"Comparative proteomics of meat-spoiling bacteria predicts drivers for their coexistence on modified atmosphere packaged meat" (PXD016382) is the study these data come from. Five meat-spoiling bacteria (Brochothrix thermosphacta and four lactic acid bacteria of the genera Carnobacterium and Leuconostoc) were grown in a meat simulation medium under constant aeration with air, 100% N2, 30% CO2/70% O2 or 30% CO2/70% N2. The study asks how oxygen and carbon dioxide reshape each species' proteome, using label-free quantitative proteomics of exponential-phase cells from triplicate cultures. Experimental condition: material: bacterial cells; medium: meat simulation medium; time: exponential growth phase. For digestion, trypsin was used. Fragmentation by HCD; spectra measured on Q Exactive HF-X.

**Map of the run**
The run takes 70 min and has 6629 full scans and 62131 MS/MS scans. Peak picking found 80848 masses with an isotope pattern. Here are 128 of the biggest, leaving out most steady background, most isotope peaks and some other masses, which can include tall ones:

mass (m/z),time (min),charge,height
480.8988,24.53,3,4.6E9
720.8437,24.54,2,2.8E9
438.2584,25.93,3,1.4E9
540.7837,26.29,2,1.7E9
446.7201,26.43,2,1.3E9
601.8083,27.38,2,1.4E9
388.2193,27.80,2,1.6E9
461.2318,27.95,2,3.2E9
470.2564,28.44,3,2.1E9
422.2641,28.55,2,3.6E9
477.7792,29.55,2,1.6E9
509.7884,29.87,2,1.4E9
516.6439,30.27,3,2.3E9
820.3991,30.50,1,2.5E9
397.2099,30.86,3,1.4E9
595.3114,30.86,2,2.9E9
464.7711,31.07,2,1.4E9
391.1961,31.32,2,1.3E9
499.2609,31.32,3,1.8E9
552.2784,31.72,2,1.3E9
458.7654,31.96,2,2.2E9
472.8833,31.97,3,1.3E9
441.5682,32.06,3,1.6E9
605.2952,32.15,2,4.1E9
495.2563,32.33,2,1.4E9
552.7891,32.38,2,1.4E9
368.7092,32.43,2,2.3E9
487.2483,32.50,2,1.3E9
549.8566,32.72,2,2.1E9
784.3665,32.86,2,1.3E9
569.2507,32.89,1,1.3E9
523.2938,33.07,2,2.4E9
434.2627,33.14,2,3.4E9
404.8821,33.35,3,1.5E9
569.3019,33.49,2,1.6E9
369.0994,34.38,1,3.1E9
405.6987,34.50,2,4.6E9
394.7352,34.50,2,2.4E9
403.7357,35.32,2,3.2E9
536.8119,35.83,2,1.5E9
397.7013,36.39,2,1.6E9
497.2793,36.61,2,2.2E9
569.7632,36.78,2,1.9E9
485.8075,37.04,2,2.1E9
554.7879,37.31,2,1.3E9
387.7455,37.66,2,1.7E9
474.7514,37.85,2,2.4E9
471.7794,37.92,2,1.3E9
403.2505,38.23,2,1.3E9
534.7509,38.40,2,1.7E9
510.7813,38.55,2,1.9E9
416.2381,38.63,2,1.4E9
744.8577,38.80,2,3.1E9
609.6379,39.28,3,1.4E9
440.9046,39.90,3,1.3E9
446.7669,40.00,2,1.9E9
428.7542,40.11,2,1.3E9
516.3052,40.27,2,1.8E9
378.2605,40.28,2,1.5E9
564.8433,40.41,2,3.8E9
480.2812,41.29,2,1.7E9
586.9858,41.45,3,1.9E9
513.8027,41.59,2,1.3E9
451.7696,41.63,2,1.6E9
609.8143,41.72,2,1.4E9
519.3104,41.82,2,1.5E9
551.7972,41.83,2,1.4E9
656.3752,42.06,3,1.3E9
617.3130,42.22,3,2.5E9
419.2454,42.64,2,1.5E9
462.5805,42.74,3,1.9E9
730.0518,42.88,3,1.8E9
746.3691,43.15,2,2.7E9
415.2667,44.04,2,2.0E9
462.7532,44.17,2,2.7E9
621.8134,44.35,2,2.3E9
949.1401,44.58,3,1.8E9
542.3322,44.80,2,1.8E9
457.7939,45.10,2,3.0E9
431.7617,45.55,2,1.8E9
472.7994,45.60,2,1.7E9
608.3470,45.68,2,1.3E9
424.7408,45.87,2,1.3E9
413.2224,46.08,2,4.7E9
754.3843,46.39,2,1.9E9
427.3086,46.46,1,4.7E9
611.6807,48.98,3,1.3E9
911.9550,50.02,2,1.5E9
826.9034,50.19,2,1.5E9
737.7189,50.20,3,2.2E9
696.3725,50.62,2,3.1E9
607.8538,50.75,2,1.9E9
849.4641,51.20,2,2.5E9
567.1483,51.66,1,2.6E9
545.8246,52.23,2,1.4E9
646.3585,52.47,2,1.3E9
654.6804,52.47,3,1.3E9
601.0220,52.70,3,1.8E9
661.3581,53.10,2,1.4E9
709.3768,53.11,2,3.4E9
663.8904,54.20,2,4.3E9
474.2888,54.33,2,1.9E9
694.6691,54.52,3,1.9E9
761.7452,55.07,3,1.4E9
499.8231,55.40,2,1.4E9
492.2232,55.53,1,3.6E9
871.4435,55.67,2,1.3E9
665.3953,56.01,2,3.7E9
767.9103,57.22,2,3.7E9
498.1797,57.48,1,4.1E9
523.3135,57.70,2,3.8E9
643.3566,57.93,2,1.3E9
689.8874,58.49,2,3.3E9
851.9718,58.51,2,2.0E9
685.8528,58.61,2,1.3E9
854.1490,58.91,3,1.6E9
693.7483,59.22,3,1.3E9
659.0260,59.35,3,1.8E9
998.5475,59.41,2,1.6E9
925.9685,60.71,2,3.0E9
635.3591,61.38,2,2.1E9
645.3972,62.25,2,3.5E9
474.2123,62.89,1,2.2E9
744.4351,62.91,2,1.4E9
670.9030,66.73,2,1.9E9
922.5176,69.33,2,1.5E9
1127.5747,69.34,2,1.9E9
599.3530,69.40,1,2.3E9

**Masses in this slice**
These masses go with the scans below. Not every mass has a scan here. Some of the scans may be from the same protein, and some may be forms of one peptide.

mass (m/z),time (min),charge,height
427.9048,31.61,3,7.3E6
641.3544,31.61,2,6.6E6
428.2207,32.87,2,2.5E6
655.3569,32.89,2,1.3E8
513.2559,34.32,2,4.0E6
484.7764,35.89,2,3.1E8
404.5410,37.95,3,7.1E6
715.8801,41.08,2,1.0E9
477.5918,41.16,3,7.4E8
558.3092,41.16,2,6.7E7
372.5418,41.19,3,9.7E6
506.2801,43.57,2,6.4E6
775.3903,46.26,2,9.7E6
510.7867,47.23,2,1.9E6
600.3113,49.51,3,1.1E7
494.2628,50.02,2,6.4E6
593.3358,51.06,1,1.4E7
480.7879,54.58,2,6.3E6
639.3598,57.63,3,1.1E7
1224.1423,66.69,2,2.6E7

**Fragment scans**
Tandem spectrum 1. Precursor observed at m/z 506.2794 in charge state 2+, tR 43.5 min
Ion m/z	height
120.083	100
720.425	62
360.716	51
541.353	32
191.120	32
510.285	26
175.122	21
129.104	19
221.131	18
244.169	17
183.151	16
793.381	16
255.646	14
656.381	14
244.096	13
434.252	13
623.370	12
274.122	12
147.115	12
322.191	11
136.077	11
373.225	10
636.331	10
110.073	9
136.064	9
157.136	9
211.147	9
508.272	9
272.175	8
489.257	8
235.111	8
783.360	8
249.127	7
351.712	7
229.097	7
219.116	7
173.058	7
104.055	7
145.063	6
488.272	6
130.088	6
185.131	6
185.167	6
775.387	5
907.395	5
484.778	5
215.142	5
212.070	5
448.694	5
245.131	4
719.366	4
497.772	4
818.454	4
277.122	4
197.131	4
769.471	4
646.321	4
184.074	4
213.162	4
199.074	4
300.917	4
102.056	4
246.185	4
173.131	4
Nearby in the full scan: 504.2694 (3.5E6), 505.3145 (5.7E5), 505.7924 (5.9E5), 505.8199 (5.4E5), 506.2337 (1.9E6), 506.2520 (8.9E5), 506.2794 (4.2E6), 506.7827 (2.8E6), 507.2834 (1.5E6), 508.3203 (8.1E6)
Fragment annotation: 110.07 is imm(H) | 120.08 is imm(F) | 145.06 is b1 | 175.12 is y1 | 183.15 is PI-CO internal | 211.15 is PI internal | 245.13 is FP internal | 255.65 is y4++ | 272.18 is y2 | 274.12 is b2-H2O | 351.71 is y6-H2O++ | 360.72 is y6++ | 373.23 is y3 | 434.25 is y7++ | 510.29 is y4 | 623.37 is y5 | 720.43 is y6
Possible identities:
* [Carbamyl]-TFPIHTPR - 90%
Source protein: Large ribosomal subunit protein bL19 (rplS, A0AAW9K6U5)

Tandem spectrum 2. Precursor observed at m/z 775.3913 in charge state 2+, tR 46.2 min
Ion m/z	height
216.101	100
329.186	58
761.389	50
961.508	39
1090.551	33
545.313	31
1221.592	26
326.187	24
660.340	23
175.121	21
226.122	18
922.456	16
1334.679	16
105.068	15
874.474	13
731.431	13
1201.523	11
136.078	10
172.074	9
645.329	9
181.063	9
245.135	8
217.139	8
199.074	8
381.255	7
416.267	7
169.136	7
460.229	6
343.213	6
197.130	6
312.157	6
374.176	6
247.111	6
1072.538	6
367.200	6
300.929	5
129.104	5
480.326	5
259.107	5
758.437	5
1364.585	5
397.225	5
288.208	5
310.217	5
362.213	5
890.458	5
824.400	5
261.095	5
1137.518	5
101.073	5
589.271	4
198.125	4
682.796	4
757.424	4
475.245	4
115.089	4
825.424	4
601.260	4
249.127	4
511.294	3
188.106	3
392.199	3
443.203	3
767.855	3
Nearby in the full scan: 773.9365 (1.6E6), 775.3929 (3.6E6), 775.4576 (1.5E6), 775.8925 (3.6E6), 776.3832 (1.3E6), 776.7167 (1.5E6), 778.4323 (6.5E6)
Fragment annotation: 101.07 is imm(Q) | 175.12 is y1 | 188.11 is a2 | 199.07 is b2-NH3 | 216.10 is b2 | 217.14 is LM-CO internal | 245.14 is LM internal | 261.10 is ME internal | 288.21 is y2 | 312.16 is b3-NH3 | 329.19 is b3 | 374.18 is LME internal | 416.27 is y3 | 443.20 is b4-NH3 | 460.23 is b4 | 545.31 is y4 | 589.27 is b5 | 660.34 is y5 | 761.39 is y6 | 874.47 is y7 | 961.51 is y8 | 1072.54 is y9-H2O | 1090.55 is y9 | 1221.59 is y10 | 1334.68 is y11
Possible identities:
* SQLMESITN[Deamidated]EQLR - 99%
Source protein: Large ribosomal subunit protein bL19 (rplS, A0AAW9K6U5)

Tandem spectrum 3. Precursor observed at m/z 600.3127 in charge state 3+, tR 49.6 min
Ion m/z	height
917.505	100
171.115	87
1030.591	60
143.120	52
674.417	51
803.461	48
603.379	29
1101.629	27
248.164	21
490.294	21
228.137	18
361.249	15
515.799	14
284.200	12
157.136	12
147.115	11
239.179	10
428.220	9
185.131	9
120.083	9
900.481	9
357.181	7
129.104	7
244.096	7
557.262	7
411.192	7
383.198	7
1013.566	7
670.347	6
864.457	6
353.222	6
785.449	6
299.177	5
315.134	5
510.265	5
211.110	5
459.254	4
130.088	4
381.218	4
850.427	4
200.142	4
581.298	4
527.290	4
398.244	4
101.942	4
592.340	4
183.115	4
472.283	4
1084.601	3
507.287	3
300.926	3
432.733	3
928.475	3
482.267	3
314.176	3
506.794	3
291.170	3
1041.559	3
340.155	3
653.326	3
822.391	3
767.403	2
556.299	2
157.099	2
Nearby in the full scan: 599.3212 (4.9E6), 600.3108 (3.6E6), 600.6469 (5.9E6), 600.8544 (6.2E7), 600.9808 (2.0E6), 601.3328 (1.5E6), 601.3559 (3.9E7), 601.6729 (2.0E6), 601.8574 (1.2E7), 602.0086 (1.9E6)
Fragment annotation: 120.08 is imm(F) | 129.10 is a2 | 130.09 is y1-NH3 | 147.12 is y1 | 157.10 is b2 | 291.17 is y3 | 432.73 is y8++ | 767.40 is y7 | 822.39 is b8 | 850.43 is y16++ | 864.46 is y8
Possible identities:
* VGEEGHVNLPDFTISGK - 90%
Source protein: Bifunctional lysylphosphatidylglycerol flippase/synthetase MprF (mprF, A0AAW9K4I0)
Probably mixed in: VALNEALEITK, 2+, precursor 600.85. Ions: 171.12 is b2 | 248.16 is y2 | 284.20 is b3 | 361.25 is y3 | 398.24 is b4 | 490.29 is y4 | 527.29 is b5 | 603.38 is y5 | 674.42 is y6 | 803.46 is y7 | 917.51 is y8 | 1030.59 is y9 | 1101.63 is y10

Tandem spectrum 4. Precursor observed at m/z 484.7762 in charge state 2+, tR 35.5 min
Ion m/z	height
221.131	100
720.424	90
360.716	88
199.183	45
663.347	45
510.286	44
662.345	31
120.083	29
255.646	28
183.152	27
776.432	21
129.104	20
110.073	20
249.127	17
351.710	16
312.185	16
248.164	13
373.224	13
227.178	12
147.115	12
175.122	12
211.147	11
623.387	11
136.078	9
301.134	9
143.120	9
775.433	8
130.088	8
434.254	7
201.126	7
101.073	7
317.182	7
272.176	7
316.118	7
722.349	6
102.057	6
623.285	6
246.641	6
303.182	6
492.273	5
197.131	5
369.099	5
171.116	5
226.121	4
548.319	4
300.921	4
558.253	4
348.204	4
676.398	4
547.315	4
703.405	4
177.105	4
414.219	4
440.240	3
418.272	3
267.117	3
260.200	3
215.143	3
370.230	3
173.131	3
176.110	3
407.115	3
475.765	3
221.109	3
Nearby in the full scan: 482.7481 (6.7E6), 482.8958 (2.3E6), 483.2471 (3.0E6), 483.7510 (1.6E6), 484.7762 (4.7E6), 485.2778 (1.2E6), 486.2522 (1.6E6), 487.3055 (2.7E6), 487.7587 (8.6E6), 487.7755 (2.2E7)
Compared with scan 1, this peptide measures about 43.01 Da lighter. The peaks in common include scan 1's y1, y2, y3, y4, y4++, y6, y6++ and y7++.
Fragment annotation: 110.07 is imm(H) | 120.08 is imm(F) | 175.12 is y1 | 183.15 is PI-CO internal | 211.15 is PI internal | 221.13 is a2 | 246.64 is y4-H2O++ | 249.13 is b2 | 255.65 is y4++ | 272.18 is y2 | 303.18 is y5-H2O++ | 351.71 is y6-H2O++ | 360.72 is y6++ | 373.22 is y3 | 434.25 is y7++ | 492.27 is y4-H2O | 510.29 is y4 | 703.41 is y6-NH3 | 720.42 is y6
Possible identities:
* TFPIHTPR - 99%
Source protein: Large ribosomal subunit protein bL19 (rplS, A0AAW9K6U5)

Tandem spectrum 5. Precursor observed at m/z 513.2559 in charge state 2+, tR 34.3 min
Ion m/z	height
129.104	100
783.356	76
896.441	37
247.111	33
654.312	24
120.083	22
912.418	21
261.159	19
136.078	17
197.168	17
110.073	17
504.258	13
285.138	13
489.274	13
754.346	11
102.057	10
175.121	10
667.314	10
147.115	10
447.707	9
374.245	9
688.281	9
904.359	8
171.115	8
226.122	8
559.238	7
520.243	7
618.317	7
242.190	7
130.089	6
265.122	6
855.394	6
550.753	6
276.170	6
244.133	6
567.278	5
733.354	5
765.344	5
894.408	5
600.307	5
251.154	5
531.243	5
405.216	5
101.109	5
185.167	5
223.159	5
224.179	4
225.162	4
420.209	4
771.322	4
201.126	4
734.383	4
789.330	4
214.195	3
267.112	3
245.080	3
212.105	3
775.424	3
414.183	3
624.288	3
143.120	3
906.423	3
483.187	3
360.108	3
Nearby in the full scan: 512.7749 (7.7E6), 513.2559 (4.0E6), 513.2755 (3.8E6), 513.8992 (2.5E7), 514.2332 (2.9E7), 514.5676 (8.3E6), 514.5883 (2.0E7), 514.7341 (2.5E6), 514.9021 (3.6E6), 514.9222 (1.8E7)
Fragment annotation: 102.06 is imm(E) | 120.08 is imm(F) | 143.12 is a2 | 171.12 is b2 | 175.12 is y1 | 276.17 is y2 | 405.22 is y3 | 447.71 is y8-H2O++ | 520.24 is y4 | 667.31 is y5 | 754.35 is y6 | 855.39 is y7 | 894.41 is y8-H2O | 912.42 is y8
Possible identities:
* IGTSFDETR - 99%
Source protein: Bifunctional lysylphosphatidylglycerol flippase/synthetase MprF (mprF, A0AAW9K4I0)
Probably mixed in: KIESFMNR, 2+, precursor 512.77. Ions: 242.19 is b2 | 420.21 is y3 | 567.28 is y4 | 654.31 is y5 | 783.36 is y6 | 896.44 is y7

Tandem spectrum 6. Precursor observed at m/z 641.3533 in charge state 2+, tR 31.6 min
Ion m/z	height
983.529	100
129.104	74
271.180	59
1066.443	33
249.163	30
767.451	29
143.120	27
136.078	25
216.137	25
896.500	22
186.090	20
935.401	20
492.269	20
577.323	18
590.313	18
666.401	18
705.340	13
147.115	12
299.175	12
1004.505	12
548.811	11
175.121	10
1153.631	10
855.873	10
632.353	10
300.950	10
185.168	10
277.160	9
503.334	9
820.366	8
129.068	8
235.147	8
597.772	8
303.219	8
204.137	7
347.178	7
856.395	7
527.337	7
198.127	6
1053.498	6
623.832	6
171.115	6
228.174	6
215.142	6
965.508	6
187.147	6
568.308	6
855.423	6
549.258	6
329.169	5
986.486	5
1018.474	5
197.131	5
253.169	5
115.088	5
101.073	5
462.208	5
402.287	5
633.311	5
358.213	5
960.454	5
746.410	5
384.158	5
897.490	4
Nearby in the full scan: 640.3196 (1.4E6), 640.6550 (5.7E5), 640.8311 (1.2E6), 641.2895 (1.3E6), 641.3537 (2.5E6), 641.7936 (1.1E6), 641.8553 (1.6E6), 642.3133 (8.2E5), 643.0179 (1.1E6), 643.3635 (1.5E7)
Fragment annotation: 101.07 is a2 | 129.07 is b2 | 129.10 is y1-H2O | 136.08 is imm(Y) | 147.12 is y1 | 186.09 is b3 | 271.18 is a4 | 299.18 is b4 | 303.22 is y2 | 402.29 is y3 | 492.27 is y8++ | 503.33 is y4 | 548.81 is y9++ | 577.32 is y10++ | 632.35 is prec-H2O++ | 666.40 is y5 | 767.45 is y6 | 896.50 is y7 | 965.51 is y8-H2O | 983.53 is y8 | 1153.63 is y10
Possible identities:
* GAGISETYTVRK - 99%
Source protein: Large ribosomal subunit protein bL19 (rplS, A0AAW9K6U5)

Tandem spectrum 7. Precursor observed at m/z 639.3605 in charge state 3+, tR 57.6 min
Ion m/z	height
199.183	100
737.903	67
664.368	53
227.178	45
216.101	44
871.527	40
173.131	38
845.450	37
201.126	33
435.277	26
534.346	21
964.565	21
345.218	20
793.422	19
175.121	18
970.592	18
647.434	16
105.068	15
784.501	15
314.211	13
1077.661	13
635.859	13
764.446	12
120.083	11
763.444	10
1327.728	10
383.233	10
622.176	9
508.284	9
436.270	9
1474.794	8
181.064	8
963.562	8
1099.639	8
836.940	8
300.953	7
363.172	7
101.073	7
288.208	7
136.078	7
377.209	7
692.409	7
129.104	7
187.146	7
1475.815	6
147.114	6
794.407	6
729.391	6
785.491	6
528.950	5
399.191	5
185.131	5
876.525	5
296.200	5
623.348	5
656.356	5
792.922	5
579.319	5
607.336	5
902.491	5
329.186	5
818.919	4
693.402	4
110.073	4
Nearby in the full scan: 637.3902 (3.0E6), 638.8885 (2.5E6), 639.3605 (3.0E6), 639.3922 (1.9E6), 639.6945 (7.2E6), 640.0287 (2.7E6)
Fragment annotation: 101.07 is imm(Q) | 110.07 is imm(H) | 120.08 is imm(F) | 175.12 is y1 | 199.18 is a2 | 216.10 is SQ internal | 227.18 is b2 | 288.21 is y2 | 296.20 is b3-H2O | 314.21 is b3 | 329.19 is LSQ internal | 363.17 is SQF internal | 435.28 is y3 | 436.27 is y7++ | 534.35 is y4 | 635.86 is y11++ | 647.43 is y5 | 664.37 is y12++ | 729.39 is y13-NH3++ | 737.90 is y13++ | 792.92 is y14-H2O++ | 793.42 is y14-NH3++ | 836.94 is y15-NH3++ | 845.45 is y15++ | 871.53 is y7 | 970.59 is y8 | 1099.64 is y9 | 1327.73 is y12 | 1474.79 is y13
Possible identities:
* LLSQFGGNEVSHLVFLR - 99%
Source protein: Bifunctional lysylphosphatidylglycerol flippase/synthetase MprF (mprF, A0AAW9K4I0)
Probably mixed in: SIISIALAYPTK, 2+, precursor 638.89. Ions: 147.11 is y1 | 201.13 is b2 | 345.22 is y3 | 508.28 is y4 | 579.32 is y5 | 692.41 is y6 | 763.44 is y7 | 876.53 is y8 | 963.56 is y9

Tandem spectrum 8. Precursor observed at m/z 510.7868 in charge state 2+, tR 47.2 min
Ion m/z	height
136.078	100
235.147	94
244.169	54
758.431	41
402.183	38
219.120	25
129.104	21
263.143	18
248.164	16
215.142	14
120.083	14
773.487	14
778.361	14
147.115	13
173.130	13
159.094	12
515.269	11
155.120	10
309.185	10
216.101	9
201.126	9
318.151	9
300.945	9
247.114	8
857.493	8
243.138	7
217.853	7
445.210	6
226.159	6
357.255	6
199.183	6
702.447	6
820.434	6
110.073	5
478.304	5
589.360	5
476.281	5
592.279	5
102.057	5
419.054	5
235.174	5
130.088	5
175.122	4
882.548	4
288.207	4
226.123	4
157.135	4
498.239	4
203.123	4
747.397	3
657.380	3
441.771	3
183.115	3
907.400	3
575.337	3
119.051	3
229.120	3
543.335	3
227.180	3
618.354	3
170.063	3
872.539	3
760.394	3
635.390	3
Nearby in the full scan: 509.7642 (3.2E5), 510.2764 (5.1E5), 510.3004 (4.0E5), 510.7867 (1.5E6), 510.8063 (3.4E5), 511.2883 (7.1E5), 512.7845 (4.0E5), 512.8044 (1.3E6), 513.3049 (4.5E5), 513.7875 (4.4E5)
Fragment annotation: 129.10 is y1-H2O | 130.09 is y1-NH3 | 136.08 is imm(Y) | 147.12 is y1 | 159.09 is imm(W) | 173.13 is VT-CO internal | 183.12 is VT-H2O internal | 201.13 is VT internal | 216.10 is TN internal | 226.16 is y2-H2O | 235.15 is a2 | 244.17 is y2 | 263.14 is b2 | 357.26 is y3 | 402.18 is TNW internal | 515.27 is TNWI internal | 543.34 is y4 | 657.38 is y5 | 758.43 is y6 | 857.49 is y7
Possible identities:
* YVTNWIPK - 99%
Source protein: Bifunctional lysylphosphatidylglycerol flippase/synthetase MprF (mprF, A0AAW9K4I0)
Probably mixed in: M[Oxidation]VAILLDTK, 2+, precursor 510.30. Ions: 247.11 is b2 | 248.16 is y2 | 318.15 is b3 | 476.28 is y4 | 589.36 is y5 | 702.45 is y6 | 773.49 is y7

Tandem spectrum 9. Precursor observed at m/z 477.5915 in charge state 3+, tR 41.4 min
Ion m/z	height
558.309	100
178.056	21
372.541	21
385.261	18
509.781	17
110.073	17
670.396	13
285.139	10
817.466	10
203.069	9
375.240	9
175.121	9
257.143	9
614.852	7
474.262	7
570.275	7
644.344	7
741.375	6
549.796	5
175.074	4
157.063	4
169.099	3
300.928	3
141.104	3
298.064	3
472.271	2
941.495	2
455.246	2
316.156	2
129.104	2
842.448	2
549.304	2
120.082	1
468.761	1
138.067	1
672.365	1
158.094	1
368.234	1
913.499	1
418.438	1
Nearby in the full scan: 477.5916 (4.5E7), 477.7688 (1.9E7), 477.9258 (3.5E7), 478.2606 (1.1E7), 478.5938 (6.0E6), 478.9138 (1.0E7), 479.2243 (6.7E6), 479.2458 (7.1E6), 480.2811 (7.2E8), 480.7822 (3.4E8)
Fragment annotation: 120.08 is imm(F) | 141.10 is PA-CO internal | 158.09 is y1-NH3 | 169.10 is PA internal | 175.07 is a2 | 175.12 is y1 | 203.07 is b2 | 316.16 is b3 | 372.54 is y10+++ | 375.24 is y3 | 472.27 is PAFR internal | 474.26 is y8++ | 509.78 is y9++ | 549.30 is y10-H2O++ | 549.80 is y10-NH3++ | 558.31 is y10++ | 614.85 is y11++ | 644.34 is y6 | 672.37 is y12++ | 913.50 is a9 | 941.50 is b9
Possible identities:
* SDIPAFRPGDTVR - 99%
Source protein: Large ribosomal subunit protein bL19 (rplS, A0AAW9K6U5)

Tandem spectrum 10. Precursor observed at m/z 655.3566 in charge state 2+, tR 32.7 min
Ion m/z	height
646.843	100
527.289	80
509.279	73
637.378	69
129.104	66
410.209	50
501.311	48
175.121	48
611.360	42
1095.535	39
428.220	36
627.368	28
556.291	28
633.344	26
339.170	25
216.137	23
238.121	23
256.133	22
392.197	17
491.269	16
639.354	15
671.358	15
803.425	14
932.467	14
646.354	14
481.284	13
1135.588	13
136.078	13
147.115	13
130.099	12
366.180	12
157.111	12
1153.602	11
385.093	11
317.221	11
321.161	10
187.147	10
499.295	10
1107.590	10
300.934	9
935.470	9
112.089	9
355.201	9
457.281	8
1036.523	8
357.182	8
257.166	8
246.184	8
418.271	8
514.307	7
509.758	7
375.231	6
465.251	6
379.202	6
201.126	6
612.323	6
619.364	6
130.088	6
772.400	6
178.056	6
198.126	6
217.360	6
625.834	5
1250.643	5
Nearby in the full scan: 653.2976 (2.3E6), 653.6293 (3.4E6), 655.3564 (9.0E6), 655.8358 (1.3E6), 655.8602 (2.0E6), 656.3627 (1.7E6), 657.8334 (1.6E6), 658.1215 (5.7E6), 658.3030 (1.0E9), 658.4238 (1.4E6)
Fragment annotation: 112.09 is imm(R-NH3) | 136.08 is imm(Y) | 157.11 is y1-H2O | 175.12 is y1 | 257.17 is y2-NH3 | 428.22 is y7++ | 509.76 is b10-H2O++ | 639.35 is y5 | 646.35 is prec-H2O++ | 646.84 is prec-NH3++ | 671.36 is b7 | 772.40 is b8 | 935.47 is b9 | 1036.52 is b10 | 1107.59 is a11 | 1135.59 is b11 | 1153.60 is y11
Possible identities:
* RGAGISETYTVR - 99%
Source protein: Large ribosomal subunit protein bL19 (rplS, A0AAW9K6U5)

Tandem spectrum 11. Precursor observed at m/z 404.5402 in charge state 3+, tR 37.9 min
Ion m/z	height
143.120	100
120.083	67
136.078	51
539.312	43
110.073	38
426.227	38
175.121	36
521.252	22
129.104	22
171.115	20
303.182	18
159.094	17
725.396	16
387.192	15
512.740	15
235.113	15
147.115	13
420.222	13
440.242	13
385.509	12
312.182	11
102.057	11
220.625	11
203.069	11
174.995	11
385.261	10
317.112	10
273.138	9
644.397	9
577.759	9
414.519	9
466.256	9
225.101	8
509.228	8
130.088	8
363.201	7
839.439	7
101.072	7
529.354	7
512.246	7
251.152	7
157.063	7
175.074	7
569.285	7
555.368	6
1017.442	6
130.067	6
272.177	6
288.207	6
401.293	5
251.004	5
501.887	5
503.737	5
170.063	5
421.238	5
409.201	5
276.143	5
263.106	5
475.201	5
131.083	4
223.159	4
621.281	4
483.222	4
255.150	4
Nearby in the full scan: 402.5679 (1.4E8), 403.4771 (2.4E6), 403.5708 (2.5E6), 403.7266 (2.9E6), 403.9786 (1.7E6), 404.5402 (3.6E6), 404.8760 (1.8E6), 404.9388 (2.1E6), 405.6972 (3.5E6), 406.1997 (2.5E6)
Fragment annotation: 110.07 is imm(H) | 143.12 is a2 | 159.09 is imm(W) | 171.12 is b2 | 175.07 is SD-CO internal | 175.12 is y1 | 203.07 is SD internal | 312.18 is y2 | 317.11 is SDN internal | 363.20 is y5++ | 409.20 is y3-NH3 | 420.22 is y6++ | 426.23 is y3 | 512.25 is y8-H2O++ | 512.74 is y8-NH3++ | 521.25 is y8++ | 539.31 is y4 | 725.40 is y5 | 839.44 is y6
Possible identities:
* AVSDNWLNHR - 99%
Source protein: Bifunctional lysylphosphatidylglycerol flippase/synthetase MprF (mprF, A0AAW9K4I0)

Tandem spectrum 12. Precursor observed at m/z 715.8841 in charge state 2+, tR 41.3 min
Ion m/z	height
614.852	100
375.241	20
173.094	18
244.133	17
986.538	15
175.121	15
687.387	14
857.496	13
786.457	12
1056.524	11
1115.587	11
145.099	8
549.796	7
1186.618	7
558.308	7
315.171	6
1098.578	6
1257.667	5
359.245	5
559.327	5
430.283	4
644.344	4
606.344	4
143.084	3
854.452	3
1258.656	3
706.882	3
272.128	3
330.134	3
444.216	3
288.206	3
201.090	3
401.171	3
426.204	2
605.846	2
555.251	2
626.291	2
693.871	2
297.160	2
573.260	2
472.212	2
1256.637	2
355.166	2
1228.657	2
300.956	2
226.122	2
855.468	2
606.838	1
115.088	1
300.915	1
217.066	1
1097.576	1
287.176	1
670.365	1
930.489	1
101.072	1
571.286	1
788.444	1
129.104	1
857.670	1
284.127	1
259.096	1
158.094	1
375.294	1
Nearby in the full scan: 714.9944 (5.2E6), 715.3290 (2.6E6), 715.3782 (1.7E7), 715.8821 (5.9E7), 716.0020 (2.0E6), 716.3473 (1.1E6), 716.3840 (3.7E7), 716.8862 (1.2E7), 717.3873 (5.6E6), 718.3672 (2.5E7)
The same neutral mass as scan 9, in a different charge state and at about the same time. The peaks in common include scan 9's y1, y3, y6, y10++ and y11++.
Fragment annotation: 158.09 is y1-NH3 | 175.12 is y1 | 375.24 is y3 | 549.80 is y10-NH3++ | 558.31 is y10++ | 605.85 is y11-H2O++ | 606.34 is y11-NH3++ | 614.85 is y11++ | 644.34 is y6 | 706.88 is prec-H2O++ | 930.49 is y8-NH3 | 1056.52 is b10 | 1098.58 is y10-NH3 | 1256.64 is b12
Possible identities:
* SDIPAFRPGDTVR - 90%
Source protein: Large ribosomal subunit protein bL19 (rplS, A0AAW9K6U5)
Probably mixed in: TAAAEEAVQEAAIR, 2+, precursor 715.37. Ions: 173.09 is b2 | 244.13 is b3 | 288.21 is y2 | 315.17 is b4 | 359.25 is y3 | 430.28 is y4 | 444.22 is b5 | 559.33 is y5 | 573.26 is b6 | 687.39 is y6 | 786.46 is y7 | 857.50 is y8 | 986.54 is y9 | 1115.59 is y10 | 1186.62 is y11

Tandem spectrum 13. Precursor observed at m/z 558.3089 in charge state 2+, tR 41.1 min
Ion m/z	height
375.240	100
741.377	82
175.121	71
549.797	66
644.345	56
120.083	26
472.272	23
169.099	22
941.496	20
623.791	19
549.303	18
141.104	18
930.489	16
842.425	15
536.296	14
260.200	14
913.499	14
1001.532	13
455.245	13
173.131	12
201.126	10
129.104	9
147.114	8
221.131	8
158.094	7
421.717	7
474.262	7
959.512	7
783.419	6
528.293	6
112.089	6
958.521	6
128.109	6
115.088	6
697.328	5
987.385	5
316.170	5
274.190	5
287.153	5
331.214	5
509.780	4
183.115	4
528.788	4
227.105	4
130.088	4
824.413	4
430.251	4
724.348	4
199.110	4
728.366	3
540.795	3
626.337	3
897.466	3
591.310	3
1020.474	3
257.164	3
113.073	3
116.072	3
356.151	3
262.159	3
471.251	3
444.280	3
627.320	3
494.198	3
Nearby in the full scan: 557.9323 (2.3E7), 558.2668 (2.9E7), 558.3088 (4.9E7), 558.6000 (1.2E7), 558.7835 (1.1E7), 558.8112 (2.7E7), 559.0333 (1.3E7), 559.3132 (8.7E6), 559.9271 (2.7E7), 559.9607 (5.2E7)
Against scan 9, this peptide measures about 315.15 Da lighter. The two peak together, so the shorter may have broken off the longer in the ion source. The peaks in common include scan 9's y1, y3, y6, y8++ and y9++.
Fragment annotation: 112.09 is imm(R-NH3) | 120.08 is imm(F) | 141.10 is a2 | 158.09 is y1-NH3 | 169.10 is b2 | 173.13 is TV-CO internal | 175.12 is y1 | 183.12 is TV-H2O internal | 201.13 is TV internal | 257.16 is y2-NH3 | 274.19 is y2 | 316.17 is b3 | 375.24 is y3 | 421.72 is b8++ | 444.28 is a4 | 455.25 is b4-NH3 | 471.25 is b9++ | 472.27 is b4 | 474.26 is y8++ | 509.78 is y9++ | 549.30 is prec-H2O++ | 549.80 is prec-NH3++ | 627.32 is y6-NH3 | 644.35 is y6 | 724.35 is b7-NH3 | 741.38 is b7 | 783.42 is y7-NH3 | 824.41 is b8-H2O | 842.43 is b8 | 913.50 is a9 | 930.49 is y8-NH3 | 941.50 is b9 | 1001.53 is y9-NH3
Possible identities:
* PAFRPGDTVR - 99%
Source protein: Large ribosomal subunit protein bL19 (rplS, A0AAW9K6U5)

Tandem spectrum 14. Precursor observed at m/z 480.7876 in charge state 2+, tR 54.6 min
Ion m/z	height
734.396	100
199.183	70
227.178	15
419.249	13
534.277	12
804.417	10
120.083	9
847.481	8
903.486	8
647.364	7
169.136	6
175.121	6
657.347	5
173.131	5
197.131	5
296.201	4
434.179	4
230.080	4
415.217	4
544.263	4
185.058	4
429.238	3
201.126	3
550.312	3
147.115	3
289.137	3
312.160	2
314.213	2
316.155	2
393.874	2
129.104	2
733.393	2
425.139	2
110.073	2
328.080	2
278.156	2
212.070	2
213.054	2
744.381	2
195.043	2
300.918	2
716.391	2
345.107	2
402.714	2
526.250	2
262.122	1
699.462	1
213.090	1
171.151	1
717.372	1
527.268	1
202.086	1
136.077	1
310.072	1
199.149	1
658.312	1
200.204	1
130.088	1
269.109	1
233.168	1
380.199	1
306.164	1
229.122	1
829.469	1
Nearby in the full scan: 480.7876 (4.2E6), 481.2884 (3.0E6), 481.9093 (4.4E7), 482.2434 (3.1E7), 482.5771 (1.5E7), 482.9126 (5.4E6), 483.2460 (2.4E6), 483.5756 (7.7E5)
Fragment annotation: 173.13 is IS-CO internal | 175.12 is y1 | 199.18 is a2 | 201.13 is IS internal | 227.18 is b2 | 229.12 is ID internal | 289.14 is y2-NH3 | 296.20 is b3-H2O | 306.16 is y2 | 314.21 is b3 | 316.16 is SID internal | 419.25 is y3 | 429.24 is ISID internal | 534.28 is y4 | 647.36 is y5 | 716.39 is y6-H2O | 717.37 is y6-NH3 | 734.40 is y6 | 829.47 is y7-H2O | 847.48 is y7
Possible identities:
* LISIDLMR - 99%
Source protein: Bifunctional lysylphosphatidylglycerol flippase/synthetase MprF (mprF, A0AAW9K4I0)

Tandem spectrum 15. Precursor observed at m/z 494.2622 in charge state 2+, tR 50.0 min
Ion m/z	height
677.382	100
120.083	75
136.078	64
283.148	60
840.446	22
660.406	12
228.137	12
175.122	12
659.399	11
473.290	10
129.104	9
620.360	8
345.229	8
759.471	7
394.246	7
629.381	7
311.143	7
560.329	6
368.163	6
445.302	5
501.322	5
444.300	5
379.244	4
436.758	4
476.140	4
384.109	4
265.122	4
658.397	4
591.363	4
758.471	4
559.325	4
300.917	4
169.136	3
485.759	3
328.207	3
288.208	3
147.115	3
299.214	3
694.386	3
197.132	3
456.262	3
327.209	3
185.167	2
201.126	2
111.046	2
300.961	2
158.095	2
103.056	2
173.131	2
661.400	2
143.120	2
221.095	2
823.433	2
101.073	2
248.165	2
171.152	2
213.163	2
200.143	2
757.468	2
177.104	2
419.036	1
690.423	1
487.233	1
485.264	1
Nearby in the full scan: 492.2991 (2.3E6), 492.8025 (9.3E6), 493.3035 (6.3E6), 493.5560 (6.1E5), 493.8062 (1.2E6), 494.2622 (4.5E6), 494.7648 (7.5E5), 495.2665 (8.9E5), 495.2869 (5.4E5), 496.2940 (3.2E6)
Fragment annotation: 101.07 is imm(Q) | 120.08 is imm(F) | 136.08 is imm(Y) | 158.10 is y1-NH3 | 175.12 is y1 | 221.10 is YG internal | 283.15 is a2 | 288.21 is y2 | 311.14 is b2 | 345.23 is y3 | 368.16 is b3 | 456.26 is y4-NH3 | 473.29 is y4 | 620.36 is y5 | 677.38 is y6 | 840.45 is y7
Possible identities:
* FYGFQGLR - 99%
Source protein: Bifunctional lysylphosphatidylglycerol flippase/synthetase MprF (mprF, A0AAW9K4I0)
Probably mixed in: GGLVVDVGIR, 2+, precursor 492.80. Ions: 228.14 is b3 | 327.21 is b4 | 444.30 is y4 | 559.33 is y5 | 658.40 is y6 | 757.47 is y7

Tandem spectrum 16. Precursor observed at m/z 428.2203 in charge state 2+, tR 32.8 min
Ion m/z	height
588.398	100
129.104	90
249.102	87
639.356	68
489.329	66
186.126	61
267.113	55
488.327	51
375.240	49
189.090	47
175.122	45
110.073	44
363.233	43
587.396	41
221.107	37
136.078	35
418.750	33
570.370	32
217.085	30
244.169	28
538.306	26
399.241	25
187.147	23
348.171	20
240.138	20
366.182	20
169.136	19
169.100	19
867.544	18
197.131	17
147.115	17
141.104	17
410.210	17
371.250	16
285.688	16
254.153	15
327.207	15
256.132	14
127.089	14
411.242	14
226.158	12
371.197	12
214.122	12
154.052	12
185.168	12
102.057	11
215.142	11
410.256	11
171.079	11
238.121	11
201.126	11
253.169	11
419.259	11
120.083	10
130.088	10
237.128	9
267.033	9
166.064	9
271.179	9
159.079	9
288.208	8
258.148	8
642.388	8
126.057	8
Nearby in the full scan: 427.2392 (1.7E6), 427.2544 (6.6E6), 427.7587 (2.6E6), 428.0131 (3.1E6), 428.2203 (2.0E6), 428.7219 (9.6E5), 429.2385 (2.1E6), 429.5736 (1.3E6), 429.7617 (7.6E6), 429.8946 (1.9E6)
Against scan 10, the neutral mass is about 454.27 Da lighter. The two peak together, so the shorter may have broken off the longer in the ion source. Recurring here: scan 10's y1 and y5. Shifted by that mass: that scan's b7 to 217.09 (b2 here).
Fragment annotation: 102.06 is imm(E) | 136.08 is imm(Y) | 175.12 is y1 | 189.09 is a2 | 217.09 is b2 | 375.24 is y3 | 538.31 is y4 | 639.36 is y5
Possible identities:
* SETYTVR - 90%
Source protein: Large ribosomal subunit protein bL19 (rplS, A0AAW9K6U5)

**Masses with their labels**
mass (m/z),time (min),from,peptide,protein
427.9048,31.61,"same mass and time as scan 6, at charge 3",GAGISETYTVRK,rplS
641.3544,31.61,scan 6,GAGISETYTVRK,rplS
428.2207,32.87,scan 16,SETYTVR,rplS
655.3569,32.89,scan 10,RGAGISETYTVR,rplS
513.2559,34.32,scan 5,IGTSFDETR,mprF
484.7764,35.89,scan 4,TFPIHTPR,rplS
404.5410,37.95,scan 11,AVSDNWLNHR,mprF
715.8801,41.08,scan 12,SDIPAFRPGDTVR,rplS
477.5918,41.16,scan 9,SDIPAFRPGDTVR,rplS
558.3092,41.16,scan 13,PAFRPGDTVR,rplS
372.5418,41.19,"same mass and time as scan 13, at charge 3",PAFRPGDTVR,rplS
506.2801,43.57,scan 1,[Carbamyl]-TFPIHTPR,rplS
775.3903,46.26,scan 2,SQLMESITN[Deamidated]EQLR,rplS
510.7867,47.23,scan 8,YVTNWIPK,mprF
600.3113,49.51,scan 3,VGEEGHVNLPDFTISGK,mprF
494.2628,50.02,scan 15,FYGFQGLR,mprF
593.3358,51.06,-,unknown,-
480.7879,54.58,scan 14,LISIDLMR,mprF
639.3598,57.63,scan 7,LLSQFGGNEVSHLVFLR,mprF
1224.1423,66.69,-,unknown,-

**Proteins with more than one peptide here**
- Scans 1, 2, 4, 6, 9, 10, 12, 13 and 16: 7 peptides of Large ribosomal subunit protein bL19 (rplS, A0AAW9K6U5). These scans cover residues 2-27, 51-63 and 73-80 of its 115 residues.
- Scans 3, 5, 7, 8, 11, 14 and 15: 7 peptides of Bifunctional lysylphosphatidylglycerol flippase/synthetase MprF (mprF, A0AAW9K4I0). These scans cover residues 518-526, 530-546, 626-642, 678-687, 731-738, 801-808 and 814-821 of its 857 residues.